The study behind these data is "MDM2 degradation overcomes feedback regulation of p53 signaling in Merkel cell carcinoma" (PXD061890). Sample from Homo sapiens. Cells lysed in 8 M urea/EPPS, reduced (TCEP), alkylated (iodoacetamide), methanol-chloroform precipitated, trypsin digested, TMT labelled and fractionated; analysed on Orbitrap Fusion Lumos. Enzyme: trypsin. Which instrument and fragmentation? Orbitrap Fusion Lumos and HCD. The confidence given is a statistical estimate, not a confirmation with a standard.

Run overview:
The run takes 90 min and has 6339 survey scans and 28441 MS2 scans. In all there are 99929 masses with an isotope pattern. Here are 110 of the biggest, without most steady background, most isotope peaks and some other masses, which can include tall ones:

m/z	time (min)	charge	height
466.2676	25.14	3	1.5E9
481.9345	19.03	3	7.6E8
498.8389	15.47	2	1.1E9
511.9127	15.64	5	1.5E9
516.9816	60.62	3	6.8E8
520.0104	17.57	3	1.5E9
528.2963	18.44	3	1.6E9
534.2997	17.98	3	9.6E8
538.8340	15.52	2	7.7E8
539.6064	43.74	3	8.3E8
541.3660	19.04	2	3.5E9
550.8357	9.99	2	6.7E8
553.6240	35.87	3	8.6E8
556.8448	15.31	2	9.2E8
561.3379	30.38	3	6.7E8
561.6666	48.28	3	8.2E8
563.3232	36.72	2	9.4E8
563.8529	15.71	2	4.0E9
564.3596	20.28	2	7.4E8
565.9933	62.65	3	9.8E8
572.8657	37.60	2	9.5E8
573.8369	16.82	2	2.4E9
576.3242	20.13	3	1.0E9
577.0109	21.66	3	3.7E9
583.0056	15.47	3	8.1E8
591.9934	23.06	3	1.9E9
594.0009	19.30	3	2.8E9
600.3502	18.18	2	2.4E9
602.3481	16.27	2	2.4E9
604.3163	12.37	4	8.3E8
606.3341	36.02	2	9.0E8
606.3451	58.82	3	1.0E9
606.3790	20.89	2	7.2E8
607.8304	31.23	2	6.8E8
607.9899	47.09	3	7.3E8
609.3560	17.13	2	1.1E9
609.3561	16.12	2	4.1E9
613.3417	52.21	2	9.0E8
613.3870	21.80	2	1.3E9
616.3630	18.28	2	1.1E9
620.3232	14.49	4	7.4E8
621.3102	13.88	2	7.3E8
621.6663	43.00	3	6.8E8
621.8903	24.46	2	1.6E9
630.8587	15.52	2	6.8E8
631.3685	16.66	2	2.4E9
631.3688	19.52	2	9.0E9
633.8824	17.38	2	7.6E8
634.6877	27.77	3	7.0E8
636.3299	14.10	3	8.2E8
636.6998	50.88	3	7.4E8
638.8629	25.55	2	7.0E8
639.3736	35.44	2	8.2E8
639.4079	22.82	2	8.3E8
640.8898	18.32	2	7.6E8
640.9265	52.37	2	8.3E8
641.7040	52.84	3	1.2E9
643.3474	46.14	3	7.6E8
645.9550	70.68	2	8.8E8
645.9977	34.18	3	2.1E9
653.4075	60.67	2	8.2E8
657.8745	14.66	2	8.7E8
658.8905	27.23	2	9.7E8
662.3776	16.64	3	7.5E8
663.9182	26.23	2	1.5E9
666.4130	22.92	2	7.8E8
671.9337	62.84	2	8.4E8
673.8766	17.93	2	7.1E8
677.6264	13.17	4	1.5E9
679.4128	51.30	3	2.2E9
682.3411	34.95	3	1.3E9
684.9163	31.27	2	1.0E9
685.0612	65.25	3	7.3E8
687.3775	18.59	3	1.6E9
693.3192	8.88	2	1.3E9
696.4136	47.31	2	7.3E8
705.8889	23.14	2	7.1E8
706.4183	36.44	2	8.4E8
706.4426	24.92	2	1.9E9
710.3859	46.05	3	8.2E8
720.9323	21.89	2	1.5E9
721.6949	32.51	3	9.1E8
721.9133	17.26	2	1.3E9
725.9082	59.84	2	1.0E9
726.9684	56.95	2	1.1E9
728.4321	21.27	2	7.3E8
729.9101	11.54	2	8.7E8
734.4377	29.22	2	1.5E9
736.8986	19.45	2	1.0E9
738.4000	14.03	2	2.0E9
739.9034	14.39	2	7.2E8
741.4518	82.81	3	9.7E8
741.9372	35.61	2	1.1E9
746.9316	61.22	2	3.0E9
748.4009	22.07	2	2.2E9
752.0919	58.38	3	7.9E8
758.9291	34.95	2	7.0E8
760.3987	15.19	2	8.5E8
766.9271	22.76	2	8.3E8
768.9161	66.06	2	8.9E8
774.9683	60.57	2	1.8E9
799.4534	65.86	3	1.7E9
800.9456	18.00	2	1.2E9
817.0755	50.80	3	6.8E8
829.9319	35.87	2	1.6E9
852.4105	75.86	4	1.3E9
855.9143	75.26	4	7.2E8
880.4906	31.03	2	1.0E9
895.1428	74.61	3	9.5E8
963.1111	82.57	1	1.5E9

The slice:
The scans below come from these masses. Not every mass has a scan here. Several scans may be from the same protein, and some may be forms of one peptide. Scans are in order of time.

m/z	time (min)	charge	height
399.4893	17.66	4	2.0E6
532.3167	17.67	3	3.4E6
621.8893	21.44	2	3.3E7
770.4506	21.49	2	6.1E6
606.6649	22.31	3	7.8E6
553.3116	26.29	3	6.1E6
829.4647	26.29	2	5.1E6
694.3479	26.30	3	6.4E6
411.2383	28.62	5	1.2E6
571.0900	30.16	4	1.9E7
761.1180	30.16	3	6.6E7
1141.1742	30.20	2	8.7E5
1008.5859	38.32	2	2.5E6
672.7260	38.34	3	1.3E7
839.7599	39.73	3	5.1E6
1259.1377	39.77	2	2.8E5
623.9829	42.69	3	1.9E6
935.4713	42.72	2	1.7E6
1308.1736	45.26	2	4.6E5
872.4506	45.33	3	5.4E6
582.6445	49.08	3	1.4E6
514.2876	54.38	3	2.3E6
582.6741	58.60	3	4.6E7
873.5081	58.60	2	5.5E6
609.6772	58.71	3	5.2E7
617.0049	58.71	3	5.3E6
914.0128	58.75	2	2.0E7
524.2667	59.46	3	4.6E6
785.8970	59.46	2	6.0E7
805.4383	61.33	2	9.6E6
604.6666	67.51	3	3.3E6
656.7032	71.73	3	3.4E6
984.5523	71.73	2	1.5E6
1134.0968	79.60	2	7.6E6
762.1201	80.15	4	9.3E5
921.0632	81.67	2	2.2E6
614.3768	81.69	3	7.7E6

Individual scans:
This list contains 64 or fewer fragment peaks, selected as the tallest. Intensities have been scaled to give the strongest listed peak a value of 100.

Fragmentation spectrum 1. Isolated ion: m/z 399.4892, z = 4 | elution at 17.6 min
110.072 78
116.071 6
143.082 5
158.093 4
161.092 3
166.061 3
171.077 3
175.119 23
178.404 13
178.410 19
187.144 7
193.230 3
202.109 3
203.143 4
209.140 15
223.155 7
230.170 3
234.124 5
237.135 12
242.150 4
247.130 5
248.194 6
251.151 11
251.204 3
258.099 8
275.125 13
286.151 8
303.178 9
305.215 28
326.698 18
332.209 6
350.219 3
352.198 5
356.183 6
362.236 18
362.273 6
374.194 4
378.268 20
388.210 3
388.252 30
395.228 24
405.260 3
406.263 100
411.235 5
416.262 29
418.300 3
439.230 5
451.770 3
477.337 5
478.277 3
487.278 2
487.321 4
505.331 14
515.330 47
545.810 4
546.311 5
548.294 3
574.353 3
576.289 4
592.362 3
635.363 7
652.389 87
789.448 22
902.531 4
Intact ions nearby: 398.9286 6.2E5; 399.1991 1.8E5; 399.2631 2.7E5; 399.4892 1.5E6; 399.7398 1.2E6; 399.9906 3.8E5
Call: (tmtpro)-TVSTLHHVLQR (99%)
Peak labels: 406.26 (b1) | 652.39 (y5) | 110.07 (imm H) | 515.33 (y4) | 416.26 (y3) | 305.22 (cleaved tag) | 395.23 (y6^2) | 175.12 (y1) | 789.45 (y6) | 378.27 (a1) | 326.70 (y5^2) | 209.14 (int HV-CO) | 505.33 (b2) | 275.13 (int HH) | 237.14 (int HV) | 251.15 (int LH) | 303.18 (y2) | 286.15 (y2-NH3) | 635.36 (y5-NH3) | 223.16 (int LH-CO) | 352.20 (int TLH) | 477.34 (a2) | 439.23 (int STLH) | 546.31 (y9^2 M+1) | 247.13 (int HH-CO) | 545.81 (y9^2) | 242.15 (int LQ) | 902.53 (y7) | 487.32 (b2-H2O) | 374.19 (int HHV) | 158.09 (y1-NH3) | 350.22 (int HVL) | 574.35 (b3-H2O) | 451.77 (y7^2) | 592.36 (b3) | 388.21 (int LHH) | 478.28 (int HVLQ) | 487.28 (int LHHV)

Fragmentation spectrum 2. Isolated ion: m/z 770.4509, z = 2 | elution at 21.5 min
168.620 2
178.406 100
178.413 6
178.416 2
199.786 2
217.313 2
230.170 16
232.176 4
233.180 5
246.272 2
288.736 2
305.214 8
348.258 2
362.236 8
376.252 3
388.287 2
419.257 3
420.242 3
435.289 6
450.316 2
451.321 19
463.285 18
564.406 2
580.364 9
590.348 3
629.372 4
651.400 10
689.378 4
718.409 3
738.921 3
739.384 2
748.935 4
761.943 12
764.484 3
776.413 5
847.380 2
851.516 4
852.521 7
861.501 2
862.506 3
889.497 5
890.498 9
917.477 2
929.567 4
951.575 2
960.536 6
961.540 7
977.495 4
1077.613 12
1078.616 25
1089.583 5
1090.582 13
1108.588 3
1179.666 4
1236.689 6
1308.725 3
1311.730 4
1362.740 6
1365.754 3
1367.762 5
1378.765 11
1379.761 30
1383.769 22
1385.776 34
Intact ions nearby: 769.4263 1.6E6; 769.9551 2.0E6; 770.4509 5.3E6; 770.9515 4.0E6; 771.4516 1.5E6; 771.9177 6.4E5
Call: (tmtpro)-GTPESLAEK(tmtpro) (99%)
Peak labels: 451.32 (y1) | 463.29 (b2) | 1077.61 (y7) | 761.94 (p-NH3^2) | 651.40 (y3) | 580.36 (y2) | 362.24 (b1) | 305.21 (cleaved tag) | 961.54 (b7 M+1) | 960.54 (b7) | 435.29 (a2) | 776.41 (b5) | 889.50 (b6) | 1089.58 (b8) | 689.38 (b4) | 851.52 (y5) | 764.48 (y4) | 862.51 (a6 M+1) | 861.50 (a6)

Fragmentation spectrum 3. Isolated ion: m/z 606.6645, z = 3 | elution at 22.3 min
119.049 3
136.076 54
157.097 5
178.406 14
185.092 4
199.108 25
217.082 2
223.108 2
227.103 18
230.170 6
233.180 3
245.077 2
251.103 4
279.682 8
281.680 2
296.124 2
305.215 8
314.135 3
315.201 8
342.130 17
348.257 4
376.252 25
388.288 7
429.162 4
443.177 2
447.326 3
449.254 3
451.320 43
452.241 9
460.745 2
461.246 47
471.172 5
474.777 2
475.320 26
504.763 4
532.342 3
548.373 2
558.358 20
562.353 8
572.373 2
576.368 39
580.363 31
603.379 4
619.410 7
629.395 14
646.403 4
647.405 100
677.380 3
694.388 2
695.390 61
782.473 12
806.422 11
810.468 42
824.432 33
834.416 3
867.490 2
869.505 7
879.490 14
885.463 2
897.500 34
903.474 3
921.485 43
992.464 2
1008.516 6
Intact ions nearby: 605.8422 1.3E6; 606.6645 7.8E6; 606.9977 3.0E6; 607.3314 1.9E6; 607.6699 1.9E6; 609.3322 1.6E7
Call: (tmtpro)-AVTAYSPEDEK(tmtpro) (99%)
Peak labels: 647.41 (b4) | 695.39 (y3) | 136.08 (imm Y) | 461.25 (y5^2) | 451.32 (y1) | 921.49 (y5) | 810.47 (b5) | 576.37 (b3) | 897.50 (b6) | 824.43 (y4) | 580.36 (y2) | 475.32 (b2) | 199.11 (int PE-CO) | 376.25 (b1) | 558.36 (b3-H2O) | 227.10 (int PE) | 342.13 (int PED) | 629.40 (b4-H2O) | 879.49 (b6-H2O) | 782.47 (a5) | 806.42 (y4-H2O) | 452.24 (y5-H2O^2) | 305.22 (cleaved tag) | 562.35 (y2-H2O) | 869.51 (a6) | 619.41 (a4) | 1008.52 (y6) | 157.10 (int SP-CO) | 471.17 (int PEDE) | 251.10 (int YS) | 348.26 (a1) | 504.76 (y6^2) | 429.16 (int SPED) | 185.09 (int SP) | 677.38 (y3-H2O) | 314.14 (int SPE) | 447.33 (a2) | 903.47 (y5-H2O) | 281.68 (y2-H2O^2) | 296.12 (int SPE-H2O) | 548.37 (a3) | 217.08 (int ED-CO) | 223.11 (int YS-CO) | 245.08 (int ED)

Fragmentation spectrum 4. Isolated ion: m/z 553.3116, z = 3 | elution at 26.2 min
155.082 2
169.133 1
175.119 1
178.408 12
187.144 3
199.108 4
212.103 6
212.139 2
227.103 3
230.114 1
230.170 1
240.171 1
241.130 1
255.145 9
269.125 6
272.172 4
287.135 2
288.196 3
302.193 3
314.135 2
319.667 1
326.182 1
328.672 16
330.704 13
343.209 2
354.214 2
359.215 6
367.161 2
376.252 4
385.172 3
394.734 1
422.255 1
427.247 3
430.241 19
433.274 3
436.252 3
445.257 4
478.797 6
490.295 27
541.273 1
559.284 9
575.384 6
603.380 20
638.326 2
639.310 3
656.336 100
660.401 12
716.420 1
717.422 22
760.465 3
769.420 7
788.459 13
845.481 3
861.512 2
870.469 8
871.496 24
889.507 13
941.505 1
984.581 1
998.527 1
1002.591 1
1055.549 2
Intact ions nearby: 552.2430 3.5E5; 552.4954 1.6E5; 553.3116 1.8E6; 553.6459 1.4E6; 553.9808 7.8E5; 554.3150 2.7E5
Call: (tmtpro)-AGGIGGATIPESAPR (99%)
Peak labels: 656.34 (y6) | 490.30 (b3) | 871.50 (b8-H2O) | 717.42 (b6) | 603.38 (b4) | 430.24 (y4) | 328.67 (y6^2) | 788.46 (b7) | 889.51 (b8) | 660.40 (b5) | 255.15 (y2-NH3) | 559.28 (y5) | 870.47 (y8) | 769.42 (y7) | 212.10 (int GAT-H2O) | 575.38 (a4) | 272.17 (y2) | 199.11 (int PE-CO) | 376.25 (b1) | 639.31 (y6-NH3) | 227.10 (int PE) | 433.27 (b2) | 760.47 (a7) | 385.17 (int PESA) | 314.14 (int PES) | 638.33 (y6-H2O) | 1055.55 (y11) | 343.21 (y3) | 861.51 (a8) | 287.14 (int GGAT) | 175.12 (y1) | 319.67 (y6-H2O^2) | 984.58 (b9-H2O) | 541.27 (y5-H2O) | 998.53 (y10) | 1002.59 (b9) | 326.18 (y3-NH3) | 230.11 (int GAT) | 941.51 (y9)

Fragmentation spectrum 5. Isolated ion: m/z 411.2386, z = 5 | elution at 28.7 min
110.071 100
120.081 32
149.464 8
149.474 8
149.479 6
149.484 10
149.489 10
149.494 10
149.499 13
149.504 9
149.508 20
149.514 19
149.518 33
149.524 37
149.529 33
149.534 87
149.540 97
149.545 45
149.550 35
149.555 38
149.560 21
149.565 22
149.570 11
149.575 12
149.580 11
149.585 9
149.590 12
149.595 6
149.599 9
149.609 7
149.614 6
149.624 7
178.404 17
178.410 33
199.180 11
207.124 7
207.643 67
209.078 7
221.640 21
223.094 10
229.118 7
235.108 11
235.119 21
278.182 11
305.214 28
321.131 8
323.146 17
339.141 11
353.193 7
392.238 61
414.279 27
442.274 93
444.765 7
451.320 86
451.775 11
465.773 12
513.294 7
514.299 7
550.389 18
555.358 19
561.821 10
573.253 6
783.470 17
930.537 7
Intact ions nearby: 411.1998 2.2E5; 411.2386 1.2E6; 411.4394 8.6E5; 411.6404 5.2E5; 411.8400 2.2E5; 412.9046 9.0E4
Call: (tmtpro)-HLLDFPHSNHVK(tmtpro) (99%)
Peak labels: 110.07 (imm H) | 442.27 (b1) | 451.32 (y1) | 392.24 (b4^2) | 120.08 (imm F) | 305.21 (cleaved tag) | 414.28 (a1) | 221.64 (b1^2) | 555.36 (b2) | 550.39 (y2) | 783.47 (b4) | 465.77 (b5^2) | 339.14 (int HSN) | 278.18 (b2^2) | 561.82 (y7^2) | 321.13 (int HSN-H2O) | 930.54 (b5) | 514.30 (b6^2) | 513.29 (y6^2) | 444.77 (y5^2) | 573.25 (int PHSNH)

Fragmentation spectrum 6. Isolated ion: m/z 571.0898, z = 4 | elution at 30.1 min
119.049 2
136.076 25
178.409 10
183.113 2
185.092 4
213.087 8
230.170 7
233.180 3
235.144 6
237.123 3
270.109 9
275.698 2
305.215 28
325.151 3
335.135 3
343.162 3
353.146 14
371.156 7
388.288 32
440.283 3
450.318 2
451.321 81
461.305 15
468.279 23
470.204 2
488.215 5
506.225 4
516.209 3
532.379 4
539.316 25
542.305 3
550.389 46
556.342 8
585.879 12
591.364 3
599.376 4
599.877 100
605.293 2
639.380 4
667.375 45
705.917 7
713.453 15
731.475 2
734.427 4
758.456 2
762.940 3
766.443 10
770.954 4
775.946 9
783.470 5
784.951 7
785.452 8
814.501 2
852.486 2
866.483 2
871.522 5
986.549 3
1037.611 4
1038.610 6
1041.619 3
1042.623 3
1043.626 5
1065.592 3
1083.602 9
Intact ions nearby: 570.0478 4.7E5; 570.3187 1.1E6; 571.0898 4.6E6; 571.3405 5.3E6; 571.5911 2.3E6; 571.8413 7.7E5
Call: (tmtpro)-YAQVK(tmtpro)PDGTYVK(tmtpro) (99%)
Peak labels: 599.88 (b5^2) | 451.32 (y1) | 550.39 (y2) | 667.38 (b3) | 305.22 (cleaved tag) | 539.32 (b2) | 136.08 (imm Y) | 468.28 (b1) | 713.45 (y3) | 766.44 (b4) | 1083.60 (y7) | 775.95 (b9-H2O^2) | 270.11 (int PDG) | 213.09 (int PD) | 785.45 (b9^2 M+1) | 705.92 (b7^2) | 784.95 (b9^2) | 371.16 (int PDGT) | 871.52 (y5) | 185.09 (int PD-CO) | 639.38 (a3) | 532.38 (y2-H2O) | 734.43 (b8^2) | 1065.59 (y7-H2O) | 986.55 (y6) | 542.31 (y7^2) | 591.36 (b5-NH3^2) | 440.28 (a1) | 758.46 (y8^2) | 866.48 (b10^2) | 814.50 (y4) | 731.48 (int AQVK(tmtpro)) | 275.70 (y2^2)

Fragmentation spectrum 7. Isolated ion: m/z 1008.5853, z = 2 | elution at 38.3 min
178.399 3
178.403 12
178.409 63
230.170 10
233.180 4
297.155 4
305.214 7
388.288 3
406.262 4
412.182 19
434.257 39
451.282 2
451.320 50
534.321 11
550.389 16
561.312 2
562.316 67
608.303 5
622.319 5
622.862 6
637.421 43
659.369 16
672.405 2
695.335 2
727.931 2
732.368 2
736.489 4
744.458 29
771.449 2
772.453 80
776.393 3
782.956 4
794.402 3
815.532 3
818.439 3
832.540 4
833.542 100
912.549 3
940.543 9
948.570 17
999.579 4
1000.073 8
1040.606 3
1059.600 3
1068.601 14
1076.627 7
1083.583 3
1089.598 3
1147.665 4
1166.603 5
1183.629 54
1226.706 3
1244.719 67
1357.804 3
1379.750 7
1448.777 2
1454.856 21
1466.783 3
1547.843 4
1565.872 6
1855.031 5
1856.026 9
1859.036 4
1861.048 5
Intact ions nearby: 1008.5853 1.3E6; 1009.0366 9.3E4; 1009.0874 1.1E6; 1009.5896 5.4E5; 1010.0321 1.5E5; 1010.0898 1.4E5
Call: (tmtpro)-EQPLPAQDPVSVK(tmtpro) (99%)
Peak labels: 833.54 (y5) | 772.45 (b4) | 1244.72 (y9) | 562.32 (b2) | 1183.63 (b8) | 451.32 (y1) | 637.42 (y3) | 434.26 (b1) | 744.46 (a4) | 1454.86 (y11) | 412.18 (int PAQD) | 948.57 (y6) | 550.39 (y2) | 659.37 (b3) | 1068.60 (b7) | 534.32 (a2) | 940.54 (b6) | 1000.07 (p-NH3^2) | 1379.75 (b10) | 305.21 (cleaved tag) | 1076.63 (y7) | 622.86 (y9^2) | 1166.60 (b8-NH3) | 622.32 (int PLPAQD) | 608.30 (int PAQDPV) | 1147.67 (y8) | 406.26 (a1) | 736.49 (y4) | 782.96 (y12-H2O^2) | 999.58 (p-H2O^2) | 1547.84 (b12-H2O) | 297.16 (int PAQ) | 1357.80 (y10) | 1226.71 (y9-H2O) | 815.53 (y5-H2O) | 912.55 (a6) | 1040.61 (a7) | 1059.60 (y7-NH3) | 1466.78 (b11) | 1448.78 (b11-H2O) | 727.93 (y11^2)

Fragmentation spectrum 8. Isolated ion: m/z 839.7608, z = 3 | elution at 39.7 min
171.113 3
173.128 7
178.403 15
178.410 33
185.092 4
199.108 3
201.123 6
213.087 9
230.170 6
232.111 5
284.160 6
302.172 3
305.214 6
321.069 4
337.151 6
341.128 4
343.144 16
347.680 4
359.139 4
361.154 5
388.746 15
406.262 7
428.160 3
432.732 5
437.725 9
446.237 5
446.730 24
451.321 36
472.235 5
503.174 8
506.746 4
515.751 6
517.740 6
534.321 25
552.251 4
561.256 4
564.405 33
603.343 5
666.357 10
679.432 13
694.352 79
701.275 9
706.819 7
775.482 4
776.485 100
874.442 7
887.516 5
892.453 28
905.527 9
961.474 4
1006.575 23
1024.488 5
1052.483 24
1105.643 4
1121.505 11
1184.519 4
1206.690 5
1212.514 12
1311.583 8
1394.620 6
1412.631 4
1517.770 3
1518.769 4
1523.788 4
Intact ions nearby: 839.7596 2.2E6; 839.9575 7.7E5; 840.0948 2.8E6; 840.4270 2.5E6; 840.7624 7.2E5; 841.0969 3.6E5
Call: (tmtpro)-TQC(cam)PTC(cam)C(cam)VTVTEPDLK(tmtpro) (99%)
Peak labels: 776.49 (y4) | 694.35 (b3) | 451.32 (y1) | 564.41 (y2) | 892.45 (b5) | 534.32 (b2) | 1052.48 (b6) | 1006.58 (y6) | 343.14 (int C(cam)VT-H2O) | 388.75 (y4^2) | 679.43 (y3) | 1212.51 (b7) | 666.36 (a3) | 905.53 (y5) | 213.09 (int PD) | 1311.58 (b8) | 874.44 (b5-H2O) | 406.26 (b1) | 173.13 (int VT-CO) | 1394.62 (b9-H2O) | 305.21 (cleaved tag) | 284.16 (int TVT-H2O) | 201.12 (int VT) | 1206.69 (y8) | 887.52 (y5-H2O) | 361.15 (int C(cam)VT) | 1024.49 (a6) | 321.07 (int C(cam)C(cam)) | 1105.64 (y7) | 341.13 (int C(cam)PT-H2O) | 185.09 (int PD-CO) | 359.14 (int C(cam)PT) | 1412.63 (b9) | 1184.52 (a7) | 302.17 (int TVT) | 171.11 (int PT-CO) | 199.11 (int PT)

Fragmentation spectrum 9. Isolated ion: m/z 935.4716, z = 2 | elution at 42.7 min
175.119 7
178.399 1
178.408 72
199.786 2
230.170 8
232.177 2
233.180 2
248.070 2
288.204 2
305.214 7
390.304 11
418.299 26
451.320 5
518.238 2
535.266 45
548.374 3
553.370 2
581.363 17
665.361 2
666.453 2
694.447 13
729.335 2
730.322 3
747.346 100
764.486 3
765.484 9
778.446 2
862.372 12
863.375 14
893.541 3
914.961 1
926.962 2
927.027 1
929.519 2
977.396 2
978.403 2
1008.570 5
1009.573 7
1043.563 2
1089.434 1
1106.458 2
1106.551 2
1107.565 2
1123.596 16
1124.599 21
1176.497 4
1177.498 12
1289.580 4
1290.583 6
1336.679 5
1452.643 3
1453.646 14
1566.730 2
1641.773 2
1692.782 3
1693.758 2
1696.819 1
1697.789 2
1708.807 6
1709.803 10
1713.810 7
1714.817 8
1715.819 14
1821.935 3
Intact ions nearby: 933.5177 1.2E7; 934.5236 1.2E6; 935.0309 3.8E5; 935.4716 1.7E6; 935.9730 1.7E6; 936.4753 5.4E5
Call: (tmtpro)-LYLAQDDPDSC(cam)LR (99%)
Peak labels: 747.35 (y6) | 535.27 (y4) | 418.30 (b1) | 1124.60 (b7 M+1) | 581.36 (b2) | 1123.60 (b7) | 694.45 (b3) | 862.37 (y7) | 390.30 (a1) | 765.48 (b4) | 175.12 (y1) | 305.21 (cleaved tag) | 1290.58 (y11 M+1) | 1008.57 (b6) | 1176.50 (y10) | 1289.58 (y11) | 730.32 (y6-NH3) | 893.54 (b5) | 1452.64 (y12) | 666.45 (a3) | 729.34 (y6-H2O) | 926.96 (p-NH3^2) | 978.40 (y8 M+1) | 977.40 (y8) | 288.20 (y2) | 553.37 (a2) | 518.24 (y4-NH3) | 248.07 (int SC(cam))

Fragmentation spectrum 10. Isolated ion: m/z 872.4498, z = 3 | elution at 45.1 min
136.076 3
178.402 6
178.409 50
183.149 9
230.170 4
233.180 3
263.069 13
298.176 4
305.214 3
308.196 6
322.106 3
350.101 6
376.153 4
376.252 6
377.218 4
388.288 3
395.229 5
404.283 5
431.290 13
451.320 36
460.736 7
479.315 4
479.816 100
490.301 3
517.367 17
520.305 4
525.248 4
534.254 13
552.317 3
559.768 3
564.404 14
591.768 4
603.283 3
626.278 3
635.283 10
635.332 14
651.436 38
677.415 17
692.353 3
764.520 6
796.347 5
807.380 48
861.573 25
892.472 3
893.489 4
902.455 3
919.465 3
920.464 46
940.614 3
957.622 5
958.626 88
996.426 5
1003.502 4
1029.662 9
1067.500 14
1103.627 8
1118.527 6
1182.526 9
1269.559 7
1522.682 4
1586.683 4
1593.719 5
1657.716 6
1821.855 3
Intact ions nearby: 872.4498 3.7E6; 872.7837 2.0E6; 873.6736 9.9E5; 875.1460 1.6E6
Call: (tmtpro)-AGSDGDIM(ox)DSSTEAPPISIK(tmtpro) (99%)
Peak labels: 479.82 (y6^2) | 958.63 (y6) | 807.38 (b6) | 920.46 (b7) | 651.44 (y3) | 451.32 (y1) | 861.57 (y5) | 635.33 (b4) | 1067.50 (b8) | 564.40 (y2) | 431.29 (y5^2) | 263.07 (int M(ox)D) | 1029.66 (y7) | 1182.53 (b9) | 1269.56 (b10) | 1657.72 (b14) | 1118.53 (b9-CH4SO) | 764.52 (y4) | 376.25 (b1) | 308.20 (int PPI) | 350.10 (int M(ox)DS) | 395.23 (int PPIS) | 1593.72 (b14-CH4SO) | 1586.68 (b13) | 376.15 (int DIM(ox)) | 1522.68 (b13-CH4SO) | 298.18 (int PIS) | 1003.50 (b8-CH4SO) | 520.31 (b3) | 692.35 (b5) | 902.46 (b7-H2O) | 892.47 (a7) | 305.21 (cleaved tag) | 940.61 (y6-H2O)

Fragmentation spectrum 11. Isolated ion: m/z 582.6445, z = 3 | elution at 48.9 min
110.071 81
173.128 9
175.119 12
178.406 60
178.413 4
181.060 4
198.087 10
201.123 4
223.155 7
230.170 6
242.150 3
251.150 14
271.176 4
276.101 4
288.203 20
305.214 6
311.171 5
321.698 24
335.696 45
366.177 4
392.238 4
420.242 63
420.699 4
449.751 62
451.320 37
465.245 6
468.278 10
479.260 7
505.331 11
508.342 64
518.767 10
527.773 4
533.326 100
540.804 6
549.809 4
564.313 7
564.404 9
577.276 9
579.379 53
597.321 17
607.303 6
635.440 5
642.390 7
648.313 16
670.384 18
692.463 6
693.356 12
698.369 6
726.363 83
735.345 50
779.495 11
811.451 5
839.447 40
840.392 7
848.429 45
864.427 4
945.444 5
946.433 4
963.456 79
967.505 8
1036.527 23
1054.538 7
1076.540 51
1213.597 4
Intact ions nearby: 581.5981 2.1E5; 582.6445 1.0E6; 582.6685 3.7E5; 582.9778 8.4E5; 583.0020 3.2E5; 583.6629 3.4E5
Call: (tmtpro)-DLHLDLSAC(cam)ELR (99%)
Peak labels: 533.33 (b2) | 110.07 (imm H) | 963.46 (y8) | 420.24 (b1) | 449.75 (b5^2) | 1076.54 (y9) | 735.35 (y6) | 335.70 (b3^2) | 848.43 (y7) | 288.20 (y2) | 670.38 (b3) | 648.31 (y5) | 251.15 (int LH) | 175.12 (y1) | 505.33 (a2) | 577.28 (y4) | 173.13 (int LS-CO) | 479.26 (int LHLD) | 223.16 (int LH-CO) | 642.39 (a3) | 607.30 (y10^2) | 305.21 (cleaved tag) | 540.80 (b7-H2O^2) | 945.44 (y8-H2O) | 549.81 (b7^2) | 201.12 (int LS) | 366.18 (int HLD) | 1213.60 (y10) | 271.18 (y2-NH3) | 946.43 (y8-NH3) | 392.24 (b4^2)

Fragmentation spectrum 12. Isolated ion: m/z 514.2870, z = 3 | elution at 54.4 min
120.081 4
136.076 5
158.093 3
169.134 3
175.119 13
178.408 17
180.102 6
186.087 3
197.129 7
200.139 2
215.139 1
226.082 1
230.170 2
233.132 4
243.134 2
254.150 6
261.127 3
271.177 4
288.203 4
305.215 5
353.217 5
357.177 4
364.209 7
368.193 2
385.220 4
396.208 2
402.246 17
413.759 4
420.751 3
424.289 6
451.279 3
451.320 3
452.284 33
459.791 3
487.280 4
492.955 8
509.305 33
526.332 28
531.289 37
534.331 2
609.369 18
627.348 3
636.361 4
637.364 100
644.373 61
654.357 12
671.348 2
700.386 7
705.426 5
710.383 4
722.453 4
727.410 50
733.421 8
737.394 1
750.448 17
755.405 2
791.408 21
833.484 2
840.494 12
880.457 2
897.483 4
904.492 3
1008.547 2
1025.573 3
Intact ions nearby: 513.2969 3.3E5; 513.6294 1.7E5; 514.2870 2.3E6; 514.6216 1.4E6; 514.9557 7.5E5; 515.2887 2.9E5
Call: (tmtpro)-FGQIM(ox)IENLR (99%)
Peak labels: 637.36 (b3) | 644.37 (y5) | 727.41 (y6-CH4SO) | 531.29 (y4) | 509.31 (b2) | 452.28 (b1) | 791.41 (y6) | 609.37 (a3) | 402.25 (y3) | 750.45 (b4) | 175.12 (y1) | 840.49 (y7-CH4SO) | 492.96 (p-CH4SO^3) | 733.42 (b4-NH3) | 364.21 (y6-CH4SO^2) | 424.29 (a1) | 305.22 (cleaved tag) | 722.45 (a4) | 288.20 (y2) | 385.22 (y3-NH3) | 120.08 (imm F) | 233.13 (int IM(ox)-CO) | 271.18 (y2-NH3) | 357.18 (int IEN) | 897.48 (b5) | 904.49 (y7) | 261.13 (int IM(ox)) | 158.09 (y1-NH3) | 186.09 (int GQ) | 1025.57 (y9-CH4SO) | 627.35 (y5-NH3) | 880.46 (b5-NH3) | 243.13 (int IE) | 396.21 (y6^2) | 833.48 (b5-CH4SO) | 215.14 (int IE-CO)

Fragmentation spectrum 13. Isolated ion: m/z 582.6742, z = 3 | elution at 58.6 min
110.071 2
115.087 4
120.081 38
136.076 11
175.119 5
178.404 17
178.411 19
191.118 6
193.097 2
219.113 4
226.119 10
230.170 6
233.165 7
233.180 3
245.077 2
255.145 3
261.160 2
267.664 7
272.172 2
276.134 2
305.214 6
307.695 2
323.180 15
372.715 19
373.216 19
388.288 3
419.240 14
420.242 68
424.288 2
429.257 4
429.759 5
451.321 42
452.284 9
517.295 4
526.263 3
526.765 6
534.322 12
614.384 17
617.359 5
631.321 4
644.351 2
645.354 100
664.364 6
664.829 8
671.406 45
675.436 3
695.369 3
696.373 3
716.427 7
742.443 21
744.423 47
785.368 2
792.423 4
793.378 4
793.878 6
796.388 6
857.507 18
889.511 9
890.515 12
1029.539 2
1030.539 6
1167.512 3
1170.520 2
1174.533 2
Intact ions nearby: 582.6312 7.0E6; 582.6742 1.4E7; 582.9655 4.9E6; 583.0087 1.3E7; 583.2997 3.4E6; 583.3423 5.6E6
Call: (tmtpro)-DPQVLFAGYK(tmtpro) (99%)
Peak labels: 645.35 (b3) | 420.24 (b1) | 744.42 (b4) | 671.41 (y3) | 451.32 (y1) | 120.08 (imm F) | 742.44 (y4) | 857.51 (b5) | 614.38 (y2) | 136.08 (imm Y) | 226.12 (int PQ) | 889.51 (y5) | 233.17 (int LF-CO) | 716.43 (a4) | 191.12 (int FA-CO) | 305.21 (cleaved tag) | 617.36 (a3) | 517.30 (b2) | 219.11 (int FA) | 276.13 (int FAG) | 261.16 (int LF) | 307.70 (y2^2)

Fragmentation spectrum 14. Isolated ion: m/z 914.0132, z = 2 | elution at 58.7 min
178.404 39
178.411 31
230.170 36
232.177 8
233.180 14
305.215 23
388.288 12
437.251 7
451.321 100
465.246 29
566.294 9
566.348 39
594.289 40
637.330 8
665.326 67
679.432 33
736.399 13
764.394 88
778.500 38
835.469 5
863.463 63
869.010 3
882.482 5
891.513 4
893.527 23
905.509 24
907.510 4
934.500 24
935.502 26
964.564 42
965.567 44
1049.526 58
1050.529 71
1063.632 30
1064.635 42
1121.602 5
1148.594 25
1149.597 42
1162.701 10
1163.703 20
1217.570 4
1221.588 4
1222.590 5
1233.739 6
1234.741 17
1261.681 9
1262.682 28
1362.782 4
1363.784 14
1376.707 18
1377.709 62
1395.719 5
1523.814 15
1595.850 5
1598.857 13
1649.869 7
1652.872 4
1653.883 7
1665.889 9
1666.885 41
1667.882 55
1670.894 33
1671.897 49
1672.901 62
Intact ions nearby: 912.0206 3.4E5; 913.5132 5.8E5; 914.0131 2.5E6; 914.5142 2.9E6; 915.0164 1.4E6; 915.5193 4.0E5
Call: (tmtpro)-C(cam)EAVVADVLDK(tmtpro) (99%)
Peak labels: 451.32 (y1) | 764.39 (b4) | 1050.53 (b7 M+1) | 665.33 (b3) | 863.46 (b5) | 1049.53 (b7) | 965.57 (y6 M+1) | 964.56 (y6) | 594.29 (b2) | 566.35 (y2) | 778.50 (y4) | 679.43 (y3) | 1063.63 (y7) | 465.25 (b1) | 935.50 (b6 M+1) | 1148.59 (b8) | 934.50 (b6) | 305.22 (cleaved tag) | 893.53 (y5) | 1376.71 (b10) | 736.40 (a4) | 1162.70 (y8) | 566.29 (a2) | 1261.68 (b9) | 637.33 (a3) | 437.25 (a1) | 1233.74 (y9) | 835.47 (a5) | 1362.78 (y10)

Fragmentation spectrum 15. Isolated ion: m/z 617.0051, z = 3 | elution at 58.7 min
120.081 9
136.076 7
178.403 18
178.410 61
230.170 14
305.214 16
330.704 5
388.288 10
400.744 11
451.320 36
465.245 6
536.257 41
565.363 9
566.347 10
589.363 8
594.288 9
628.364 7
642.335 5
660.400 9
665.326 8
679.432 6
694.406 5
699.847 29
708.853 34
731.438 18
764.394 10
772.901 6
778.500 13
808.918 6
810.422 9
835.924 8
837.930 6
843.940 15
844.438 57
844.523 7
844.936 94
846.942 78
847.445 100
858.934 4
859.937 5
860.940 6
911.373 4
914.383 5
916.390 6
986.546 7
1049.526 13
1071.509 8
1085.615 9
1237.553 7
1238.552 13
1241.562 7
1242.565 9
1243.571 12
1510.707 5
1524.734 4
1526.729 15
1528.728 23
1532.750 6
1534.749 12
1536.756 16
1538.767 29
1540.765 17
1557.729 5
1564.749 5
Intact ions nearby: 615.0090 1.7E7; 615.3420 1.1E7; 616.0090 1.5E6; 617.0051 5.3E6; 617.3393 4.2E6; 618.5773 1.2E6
Call: (tmtpro)-C(cam)EAVVADVLDK(tmtpro) + a sodium ion in place of a proton (+21.982 Da) (site open) (40%)
Peak labels: 451.32 (y1) | 305.21 (cleaved tag) | 778.50 (y4) | 764.39 (b4) | 566.35 (y2) | 1085.62 (y7) | 594.29 (b2) | 665.33 (b3) | 1071.51 (b7) | 628.36 (y9^2) | 986.55 (y6) | 465.25 (b1) | 679.43 (y3)

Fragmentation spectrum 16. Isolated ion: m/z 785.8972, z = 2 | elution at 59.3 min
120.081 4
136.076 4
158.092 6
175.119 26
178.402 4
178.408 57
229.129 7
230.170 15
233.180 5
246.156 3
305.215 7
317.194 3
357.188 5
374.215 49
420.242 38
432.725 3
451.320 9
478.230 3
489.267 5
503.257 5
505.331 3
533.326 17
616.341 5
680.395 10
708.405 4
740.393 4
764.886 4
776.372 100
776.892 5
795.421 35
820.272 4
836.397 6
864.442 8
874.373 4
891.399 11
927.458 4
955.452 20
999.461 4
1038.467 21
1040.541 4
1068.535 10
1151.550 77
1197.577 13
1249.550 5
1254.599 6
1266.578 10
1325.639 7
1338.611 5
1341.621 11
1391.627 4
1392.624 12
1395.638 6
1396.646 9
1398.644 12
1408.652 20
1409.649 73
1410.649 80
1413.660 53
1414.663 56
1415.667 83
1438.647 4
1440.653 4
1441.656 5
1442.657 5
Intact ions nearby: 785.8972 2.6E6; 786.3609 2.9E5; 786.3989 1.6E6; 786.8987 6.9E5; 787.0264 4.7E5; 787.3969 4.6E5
Call: (tmtpro)-DIFDC(cam)LEGAAR (99%)
Peak labels: 776.37 (y7) | 1151.55 (y10) | 374.22 (y4) | 420.24 (b1) | 795.42 (b4) | 175.12 (y1) | 1038.47 (y9) | 955.45 (b5) | 533.33 (b2) | 1197.58 (b7) | 891.40 (y8) | 1068.54 (b6) | 680.40 (b3) | 305.22 (cleaved tag) | 229.13 (y2-NH3) | 1325.64 (b9) | 158.09 (y1-NH3) | 1254.60 (b8) | 776.89 (p-H2O^2) | 503.26 (y5) | 616.34 (y6) | 357.19 (y4-NH3) | 927.46 (a5) | 1040.54 (a6) | 874.37 (y8-NH3) | 120.08 (imm F) | 505.33 (a2) | 317.19 (y3) | 246.16 (y2)

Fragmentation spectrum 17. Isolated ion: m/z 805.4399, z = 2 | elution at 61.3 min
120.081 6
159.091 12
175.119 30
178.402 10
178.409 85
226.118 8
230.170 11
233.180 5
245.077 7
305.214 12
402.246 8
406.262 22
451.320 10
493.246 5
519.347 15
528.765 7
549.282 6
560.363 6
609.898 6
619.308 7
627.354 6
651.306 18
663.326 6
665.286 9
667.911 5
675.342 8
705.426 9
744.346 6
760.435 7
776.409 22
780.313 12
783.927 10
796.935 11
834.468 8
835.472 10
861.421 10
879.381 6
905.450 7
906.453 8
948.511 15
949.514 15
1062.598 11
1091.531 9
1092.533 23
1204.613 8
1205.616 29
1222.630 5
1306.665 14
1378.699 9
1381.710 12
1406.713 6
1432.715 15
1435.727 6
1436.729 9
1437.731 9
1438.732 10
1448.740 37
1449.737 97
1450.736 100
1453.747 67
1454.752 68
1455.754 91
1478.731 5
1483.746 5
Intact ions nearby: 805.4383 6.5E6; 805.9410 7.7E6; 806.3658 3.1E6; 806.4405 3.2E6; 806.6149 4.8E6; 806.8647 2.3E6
Call: (tmtpro)-TLWENLC(cam)TIR (99%)
Peak labels: 175.12 (y1) | 776.41 (y6) | 406.26 (b1) | 949.51 (b5 M+1) | 948.51 (b5) | 519.35 (b2) | 159.09 (imm W) | 305.21 (cleaved tag) | 705.43 (b3) | 1091.53 (y8) | 834.47 (b4) | 1204.61 (y9) | 905.45 (y7) | 549.28 (y4)

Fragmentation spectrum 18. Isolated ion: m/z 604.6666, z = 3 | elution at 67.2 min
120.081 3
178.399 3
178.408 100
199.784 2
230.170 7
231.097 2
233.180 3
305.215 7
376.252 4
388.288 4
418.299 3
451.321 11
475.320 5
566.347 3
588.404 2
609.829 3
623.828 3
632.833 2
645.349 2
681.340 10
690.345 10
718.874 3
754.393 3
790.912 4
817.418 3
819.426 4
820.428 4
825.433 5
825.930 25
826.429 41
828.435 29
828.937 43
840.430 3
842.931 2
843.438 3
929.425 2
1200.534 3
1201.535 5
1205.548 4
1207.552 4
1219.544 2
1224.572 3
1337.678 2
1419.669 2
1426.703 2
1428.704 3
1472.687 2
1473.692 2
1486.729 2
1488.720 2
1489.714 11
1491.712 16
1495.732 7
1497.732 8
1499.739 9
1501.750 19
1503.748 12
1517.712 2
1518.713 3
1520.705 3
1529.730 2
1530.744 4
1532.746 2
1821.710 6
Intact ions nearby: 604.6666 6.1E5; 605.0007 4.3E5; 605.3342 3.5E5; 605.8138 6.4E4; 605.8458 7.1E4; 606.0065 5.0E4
Call: (tmtpro)-AVLFC(cam)LSEDK(tmtpro) and a sodium ion in place of a proton (+21.982 Da), position not fixed by the fragments (40%)
Peak labels: 451.32 (y1) | 305.22 (cleaved tag) | 475.32 (b2) | 376.25 (b1) | 1207.55 (y7-NH3) | 718.87 (y9^2) | 120.08 (imm F) | 566.35 (y2) | 1337.68 (y8) | 588.40 (b3)

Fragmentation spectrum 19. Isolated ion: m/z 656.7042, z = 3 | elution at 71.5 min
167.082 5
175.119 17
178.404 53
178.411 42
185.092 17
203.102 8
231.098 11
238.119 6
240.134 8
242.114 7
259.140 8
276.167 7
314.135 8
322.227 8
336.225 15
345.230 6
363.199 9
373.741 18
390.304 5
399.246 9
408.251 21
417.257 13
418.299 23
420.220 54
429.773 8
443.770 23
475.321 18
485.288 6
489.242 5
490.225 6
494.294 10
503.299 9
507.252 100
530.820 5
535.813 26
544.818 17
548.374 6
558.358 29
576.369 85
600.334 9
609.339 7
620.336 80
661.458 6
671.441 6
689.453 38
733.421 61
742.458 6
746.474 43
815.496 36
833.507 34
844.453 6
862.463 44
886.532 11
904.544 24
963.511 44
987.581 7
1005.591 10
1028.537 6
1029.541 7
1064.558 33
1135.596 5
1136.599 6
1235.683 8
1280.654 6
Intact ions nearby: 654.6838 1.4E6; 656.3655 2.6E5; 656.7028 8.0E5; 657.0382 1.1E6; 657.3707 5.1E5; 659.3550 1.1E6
Call: (tmtpro)-IGTLGSATTELLSGSTR (99%)
Peak labels: 507.25 (y5) | 576.37 (b3) | 620.34 (y6) | 733.42 (y7) | 420.22 (y4) | 862.46 (y8) | 963.51 (y9) | 746.47 (b5) | 689.45 (b4) | 815.50 (b6-H2O) | 833.51 (b6) | 1064.56 (y10) | 558.36 (b3-H2O) | 904.54 (b7) | 418.30 (b1) | 475.32 (b2) | 185.09 (int TT-H2O) | 175.12 (y1) | 231.10 (int TE) | 886.53 (b7-H2O) | 1005.59 (b8) | 363.20 (y3) | 259.14 (y2-NH3) | 203.10 (int TT) | 1235.68 (b10) | 276.17 (y2) | 987.58 (b8-H2O) | 548.37 (a3) | 661.46 (a4) | 844.45 (y8-H2O) | 1136.60 (y11 M+1) | 490.23 (y5-NH3) | 671.44 (b4-H2O) | 1135.60 (y11) | 390.30 (a1) | 489.24 (y5-H2O)

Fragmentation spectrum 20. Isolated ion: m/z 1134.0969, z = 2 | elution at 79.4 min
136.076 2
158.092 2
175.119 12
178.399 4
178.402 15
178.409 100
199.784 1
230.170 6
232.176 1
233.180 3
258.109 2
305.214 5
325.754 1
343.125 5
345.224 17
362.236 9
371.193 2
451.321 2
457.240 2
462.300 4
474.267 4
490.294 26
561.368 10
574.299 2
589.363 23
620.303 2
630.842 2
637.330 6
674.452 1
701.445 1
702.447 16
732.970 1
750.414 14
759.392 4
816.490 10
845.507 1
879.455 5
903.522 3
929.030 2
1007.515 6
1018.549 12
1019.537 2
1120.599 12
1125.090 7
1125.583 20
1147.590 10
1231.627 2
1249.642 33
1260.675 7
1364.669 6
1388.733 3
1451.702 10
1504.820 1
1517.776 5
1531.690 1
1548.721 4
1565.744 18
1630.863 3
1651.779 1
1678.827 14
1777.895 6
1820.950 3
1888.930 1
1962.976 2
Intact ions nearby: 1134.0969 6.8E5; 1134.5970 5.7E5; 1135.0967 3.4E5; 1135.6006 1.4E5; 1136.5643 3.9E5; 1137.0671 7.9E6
Call: (tmtpro)-GQVLNSDELQELYEGLR (99%)
Peak labels: 1249.64 (y10) | 490.29 (b2) | 589.36 (b3) | 1125.58 (p-NH3^2) | 1565.74 (y13) | 345.22 (y3) | 702.45 (b4) | 1678.83 (y14) | 750.41 (y6) | 1018.55 (b7) | 1120.60 (y9) | 175.12 (y1) | 816.49 (b5) | 561.37 (a3) | 1451.70 (y12) | 1147.59 (b8) | 362.24 (b1) | 1260.68 (b9) | 1125.09 (p-H2O^2) | 1007.52 (y8) | 1777.90 (y15) | 1364.67 (y11) | 637.33 (y5) | 879.46 (y7) | 305.21 (cleaved tag) | 1517.78 (b11) | 474.27 (y4) | 462.30 (a2) | 1548.72 (y13-NH3) | 1388.73 (b10) | 903.52 (b6) | 1630.86 (b12) | 158.09 (y1-NH3) | 620.30 (y5-NH3) | 371.19 (int ELQ) | 258.11 (int QE) | 457.24 (y4-NH3) | 1231.63 (y10-H2O) | 1962.98 (b15-NH3) | 136.08 (imm Y) | 674.45 (a4) | 1888.93 (y16-NH3)

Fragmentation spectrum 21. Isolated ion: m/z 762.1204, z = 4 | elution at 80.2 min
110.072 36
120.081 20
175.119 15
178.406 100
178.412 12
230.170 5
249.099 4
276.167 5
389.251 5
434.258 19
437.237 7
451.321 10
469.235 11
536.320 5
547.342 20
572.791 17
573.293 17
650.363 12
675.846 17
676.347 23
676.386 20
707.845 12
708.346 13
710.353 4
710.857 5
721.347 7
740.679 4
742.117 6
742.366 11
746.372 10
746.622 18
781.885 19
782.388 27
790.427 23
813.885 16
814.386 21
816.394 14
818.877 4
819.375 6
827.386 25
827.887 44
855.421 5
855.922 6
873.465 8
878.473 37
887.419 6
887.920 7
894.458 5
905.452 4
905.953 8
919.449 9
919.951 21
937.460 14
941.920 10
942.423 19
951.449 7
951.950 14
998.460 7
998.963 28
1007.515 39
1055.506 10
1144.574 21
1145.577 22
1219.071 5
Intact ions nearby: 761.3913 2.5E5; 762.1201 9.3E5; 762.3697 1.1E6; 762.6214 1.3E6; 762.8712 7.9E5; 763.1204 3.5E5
Call: (tmtpro)-EIENM(ox)ILNDPDFQHEDLNFLTR + a sodium ion in place of a proton (+21.982 Da) (site open) (90%)
Peak labels: 1007.52 (y8) | 878.47 (y7) | 110.07 (imm H) | 790.43 (b4) | 1145.58 (y9 M+1) | 1144.57 (y9) | 676.39 (b3) | 120.08 (imm F) | 547.34 (b2) | 434.26 (b1) | 942.42 (y15^2 M+1) | 573.29 (y9^2 M+1) | 572.79 (y9^2) | 175.12 (y1) | 816.39 (y13^2) | 937.46 (b5) | 650.36 (y5) | 941.92 (y15^2) | 919.45 (b5-H2O) | 873.47 (b5-CH4SO) | 998.46 (y16^2) | 389.25 (y3) | 536.32 (y4) | 710.86 (y11^2 M+1) | 276.17 (y2) | 710.35 (y11^2)

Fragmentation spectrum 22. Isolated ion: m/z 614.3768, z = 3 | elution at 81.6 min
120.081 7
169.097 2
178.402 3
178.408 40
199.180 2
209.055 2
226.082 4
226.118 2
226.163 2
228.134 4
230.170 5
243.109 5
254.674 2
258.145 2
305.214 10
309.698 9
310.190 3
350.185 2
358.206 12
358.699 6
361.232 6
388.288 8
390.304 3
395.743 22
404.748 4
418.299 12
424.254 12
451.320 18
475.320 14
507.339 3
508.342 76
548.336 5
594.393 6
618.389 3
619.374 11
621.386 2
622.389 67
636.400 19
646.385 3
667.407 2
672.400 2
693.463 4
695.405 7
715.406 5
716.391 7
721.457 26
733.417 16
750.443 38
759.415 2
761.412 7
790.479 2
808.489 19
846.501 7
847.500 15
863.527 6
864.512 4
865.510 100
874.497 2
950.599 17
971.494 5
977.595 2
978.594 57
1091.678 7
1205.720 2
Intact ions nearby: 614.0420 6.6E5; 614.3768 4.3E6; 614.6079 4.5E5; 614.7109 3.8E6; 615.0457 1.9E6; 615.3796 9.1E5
Call: (tmtpro)-LGFVSGLINQGK(tmtpro) (99%)
Peak labels: 865.51 (b6) | 508.34 (y2) | 622.39 (b3) | 978.59 (b7) | 750.44 (y4) | 721.46 (b4) | 636.40 (y3) | 808.49 (b5) | 451.32 (y1) | 950.60 (a7) | 733.42 (y4-NH3) | 847.50 (b6-H2O) | 475.32 (b2) | 418.30 (b1) | 619.37 (y3-NH3) | 305.21 (cleaved tag) | 1091.68 (b8) | 120.08 (imm F) | 846.50 (y5-NH3) | 863.53 (y5) | 594.39 (a3) | 243.11 (int NQ) | 693.46 (a4) | 228.13 (int IN) | 618.39 (y3-H2O) | 310.19 (y3-NH3^2) | 390.30 (a1) | 226.16 (y1^2) | 790.48 (b5-H2O) | 258.15 (int SGL) | 1205.72 (b9) | 254.67 (y2^2)

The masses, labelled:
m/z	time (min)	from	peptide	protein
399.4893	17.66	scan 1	(tmtpro)-TVSTLHHVLQR	PDXK
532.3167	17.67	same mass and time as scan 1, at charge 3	(tmtpro)-TVSTLHHVLQR	PDXK
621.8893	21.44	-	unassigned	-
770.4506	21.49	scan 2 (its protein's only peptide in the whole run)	(tmtpro)-GTPESLAEK(tmtpro)	SOX5 (or a close relative) (rests on one peptide)
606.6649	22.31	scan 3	(tmtpro)-AVTAYSPEDEK(tmtpro)	KIAA0513
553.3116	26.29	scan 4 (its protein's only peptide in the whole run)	(tmtpro)-AGGIGGATIPESAPR	PRR36 (rests on one peptide)
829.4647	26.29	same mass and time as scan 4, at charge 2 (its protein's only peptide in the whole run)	(tmtpro)-AGGIGGATIPESAPR	PRR36 (rests on one peptide)
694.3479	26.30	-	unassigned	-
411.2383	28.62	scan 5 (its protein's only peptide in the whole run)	(tmtpro)-HLLDFPHSNHVK(tmtpro)	HIPK1 (or a close relative) (rests on one peptide)
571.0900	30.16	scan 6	(tmtpro)-YAQVK(tmtpro)PDGTYVK(tmtpro)	ACOX1
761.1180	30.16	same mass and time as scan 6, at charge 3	(tmtpro)-YAQVK(tmtpro)PDGTYVK(tmtpro)	ACOX1
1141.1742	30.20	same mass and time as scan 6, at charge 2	(tmtpro)-YAQVK(tmtpro)PDGTYVK(tmtpro)	ACOX1
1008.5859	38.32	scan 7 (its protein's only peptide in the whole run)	(tmtpro)-EQPLPAQDPVSVK(tmtpro)	DLX3 (rests on one peptide)
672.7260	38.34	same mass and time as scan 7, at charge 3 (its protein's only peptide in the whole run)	(tmtpro)-EQPLPAQDPVSVK(tmtpro)	DLX3 (rests on one peptide)
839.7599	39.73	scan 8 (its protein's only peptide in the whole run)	(tmtpro)-TQC(cam)PTC(cam)C(cam)VTVTEPDLK(tmtpro)	RAD18 (rests on one peptide)
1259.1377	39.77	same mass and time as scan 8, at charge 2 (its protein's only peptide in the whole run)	(tmtpro)-TQC(cam)PTC(cam)C(cam)VTVTEPDLK(tmtpro)	RAD18 (rests on one peptide)
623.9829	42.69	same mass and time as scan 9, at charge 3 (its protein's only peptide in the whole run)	(tmtpro)-LYLAQDDPDSC(cam)LR	TTC21B (rests on one peptide)
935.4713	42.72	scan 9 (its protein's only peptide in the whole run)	(tmtpro)-LYLAQDDPDSC(cam)LR	TTC21B (rests on one peptide)
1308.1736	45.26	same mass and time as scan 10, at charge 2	(tmtpro)-AGSDGDIM(ox)DSSTEAPPISIK(tmtpro)	CARMIL2
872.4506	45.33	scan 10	(tmtpro)-AGSDGDIM(ox)DSSTEAPPISIK(tmtpro)	CARMIL2
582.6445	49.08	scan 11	(tmtpro)-DLHLDLSAC(cam)ELR	CARMIL2
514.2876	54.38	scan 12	(tmtpro)-FGQIM(ox)IENLR	LCMT1
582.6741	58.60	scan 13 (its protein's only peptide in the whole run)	(tmtpro)-DPQVLFAGYK(tmtpro)	POLR2J3 (or a close relative) (rests on one peptide)
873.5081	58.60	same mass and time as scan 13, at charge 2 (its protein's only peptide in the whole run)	(tmtpro)-DPQVLFAGYK(tmtpro)	POLR2J3 (or a close relative) (rests on one peptide)
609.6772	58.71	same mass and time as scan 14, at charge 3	(tmtpro)-C(cam)EAVVADVLDK(tmtpro)	HSD17B4
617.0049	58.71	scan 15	(tmtpro)-C(cam)EAVVADVLDK(tmtpro) with a sodium ion in place of a proton (+21.982 Da); the site is not settled (only a guess)	HSD17B4, if the peptide is right
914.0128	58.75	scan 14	(tmtpro)-C(cam)EAVVADVLDK(tmtpro)	HSD17B4
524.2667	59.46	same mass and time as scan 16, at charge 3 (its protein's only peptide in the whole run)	(tmtpro)-DIFDC(cam)LEGAAR	TSSC4 (rests on one peptide)
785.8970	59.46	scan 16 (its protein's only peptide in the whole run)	(tmtpro)-DIFDC(cam)LEGAAR	TSSC4 (rests on one peptide)
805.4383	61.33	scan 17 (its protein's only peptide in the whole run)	(tmtpro)-TLWENLC(cam)TIR	SATB2 (rests on one peptide)
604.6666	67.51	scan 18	(tmtpro)-AVLFC(cam)LSEDK(tmtpro) with a sodium ion in place of a proton (+21.982 Da); the site is not settled (only a guess)	CFL1, if the peptide is right
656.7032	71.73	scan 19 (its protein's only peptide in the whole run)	(tmtpro)-IGTLGSATTELLSGSTR	ZNF106 (rests on one peptide)
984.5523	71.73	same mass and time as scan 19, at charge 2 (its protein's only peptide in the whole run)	(tmtpro)-IGTLGSATTELLSGSTR	ZNF106 (rests on one peptide)
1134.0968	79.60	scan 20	(tmtpro)-GQVLNSDELQELYEGLR	PDXK
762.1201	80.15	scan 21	(tmtpro)-EIENM(ox)ILNDPDFQHEDLNFLTR, carrying a sodium ion in place of a proton (+21.982 Da) at an undetermined site	ACOX1
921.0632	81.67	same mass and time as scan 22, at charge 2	(tmtpro)-LGFVSGLINQGK(tmtpro)	ATP6V0A2
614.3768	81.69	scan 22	(tmtpro)-LGFVSGLINQGK(tmtpro)	ATP6V0A2

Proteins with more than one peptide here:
- Scans 1 and 20: 2 peptides of Pyridoxal kinase (PDXK, O00764). These scans cover residues 54-70 and 259-269 of its 312 residues.
- Scans 6 and 21: 2 peptides of Peroxisomal acyl-coenzyme A oxidase 1 (ACOX1, Q15067). These scans cover residues 35-56 and 256-267 of its 660 residues.
- Scans 10 and 11: 2 peptides of Capping protein, Arp2/3 and myosin-I linker protein 2 (CARMIL2, Q6F5E8). These scans cover residues 494-505 and 1244-1263 of its 1435 residues.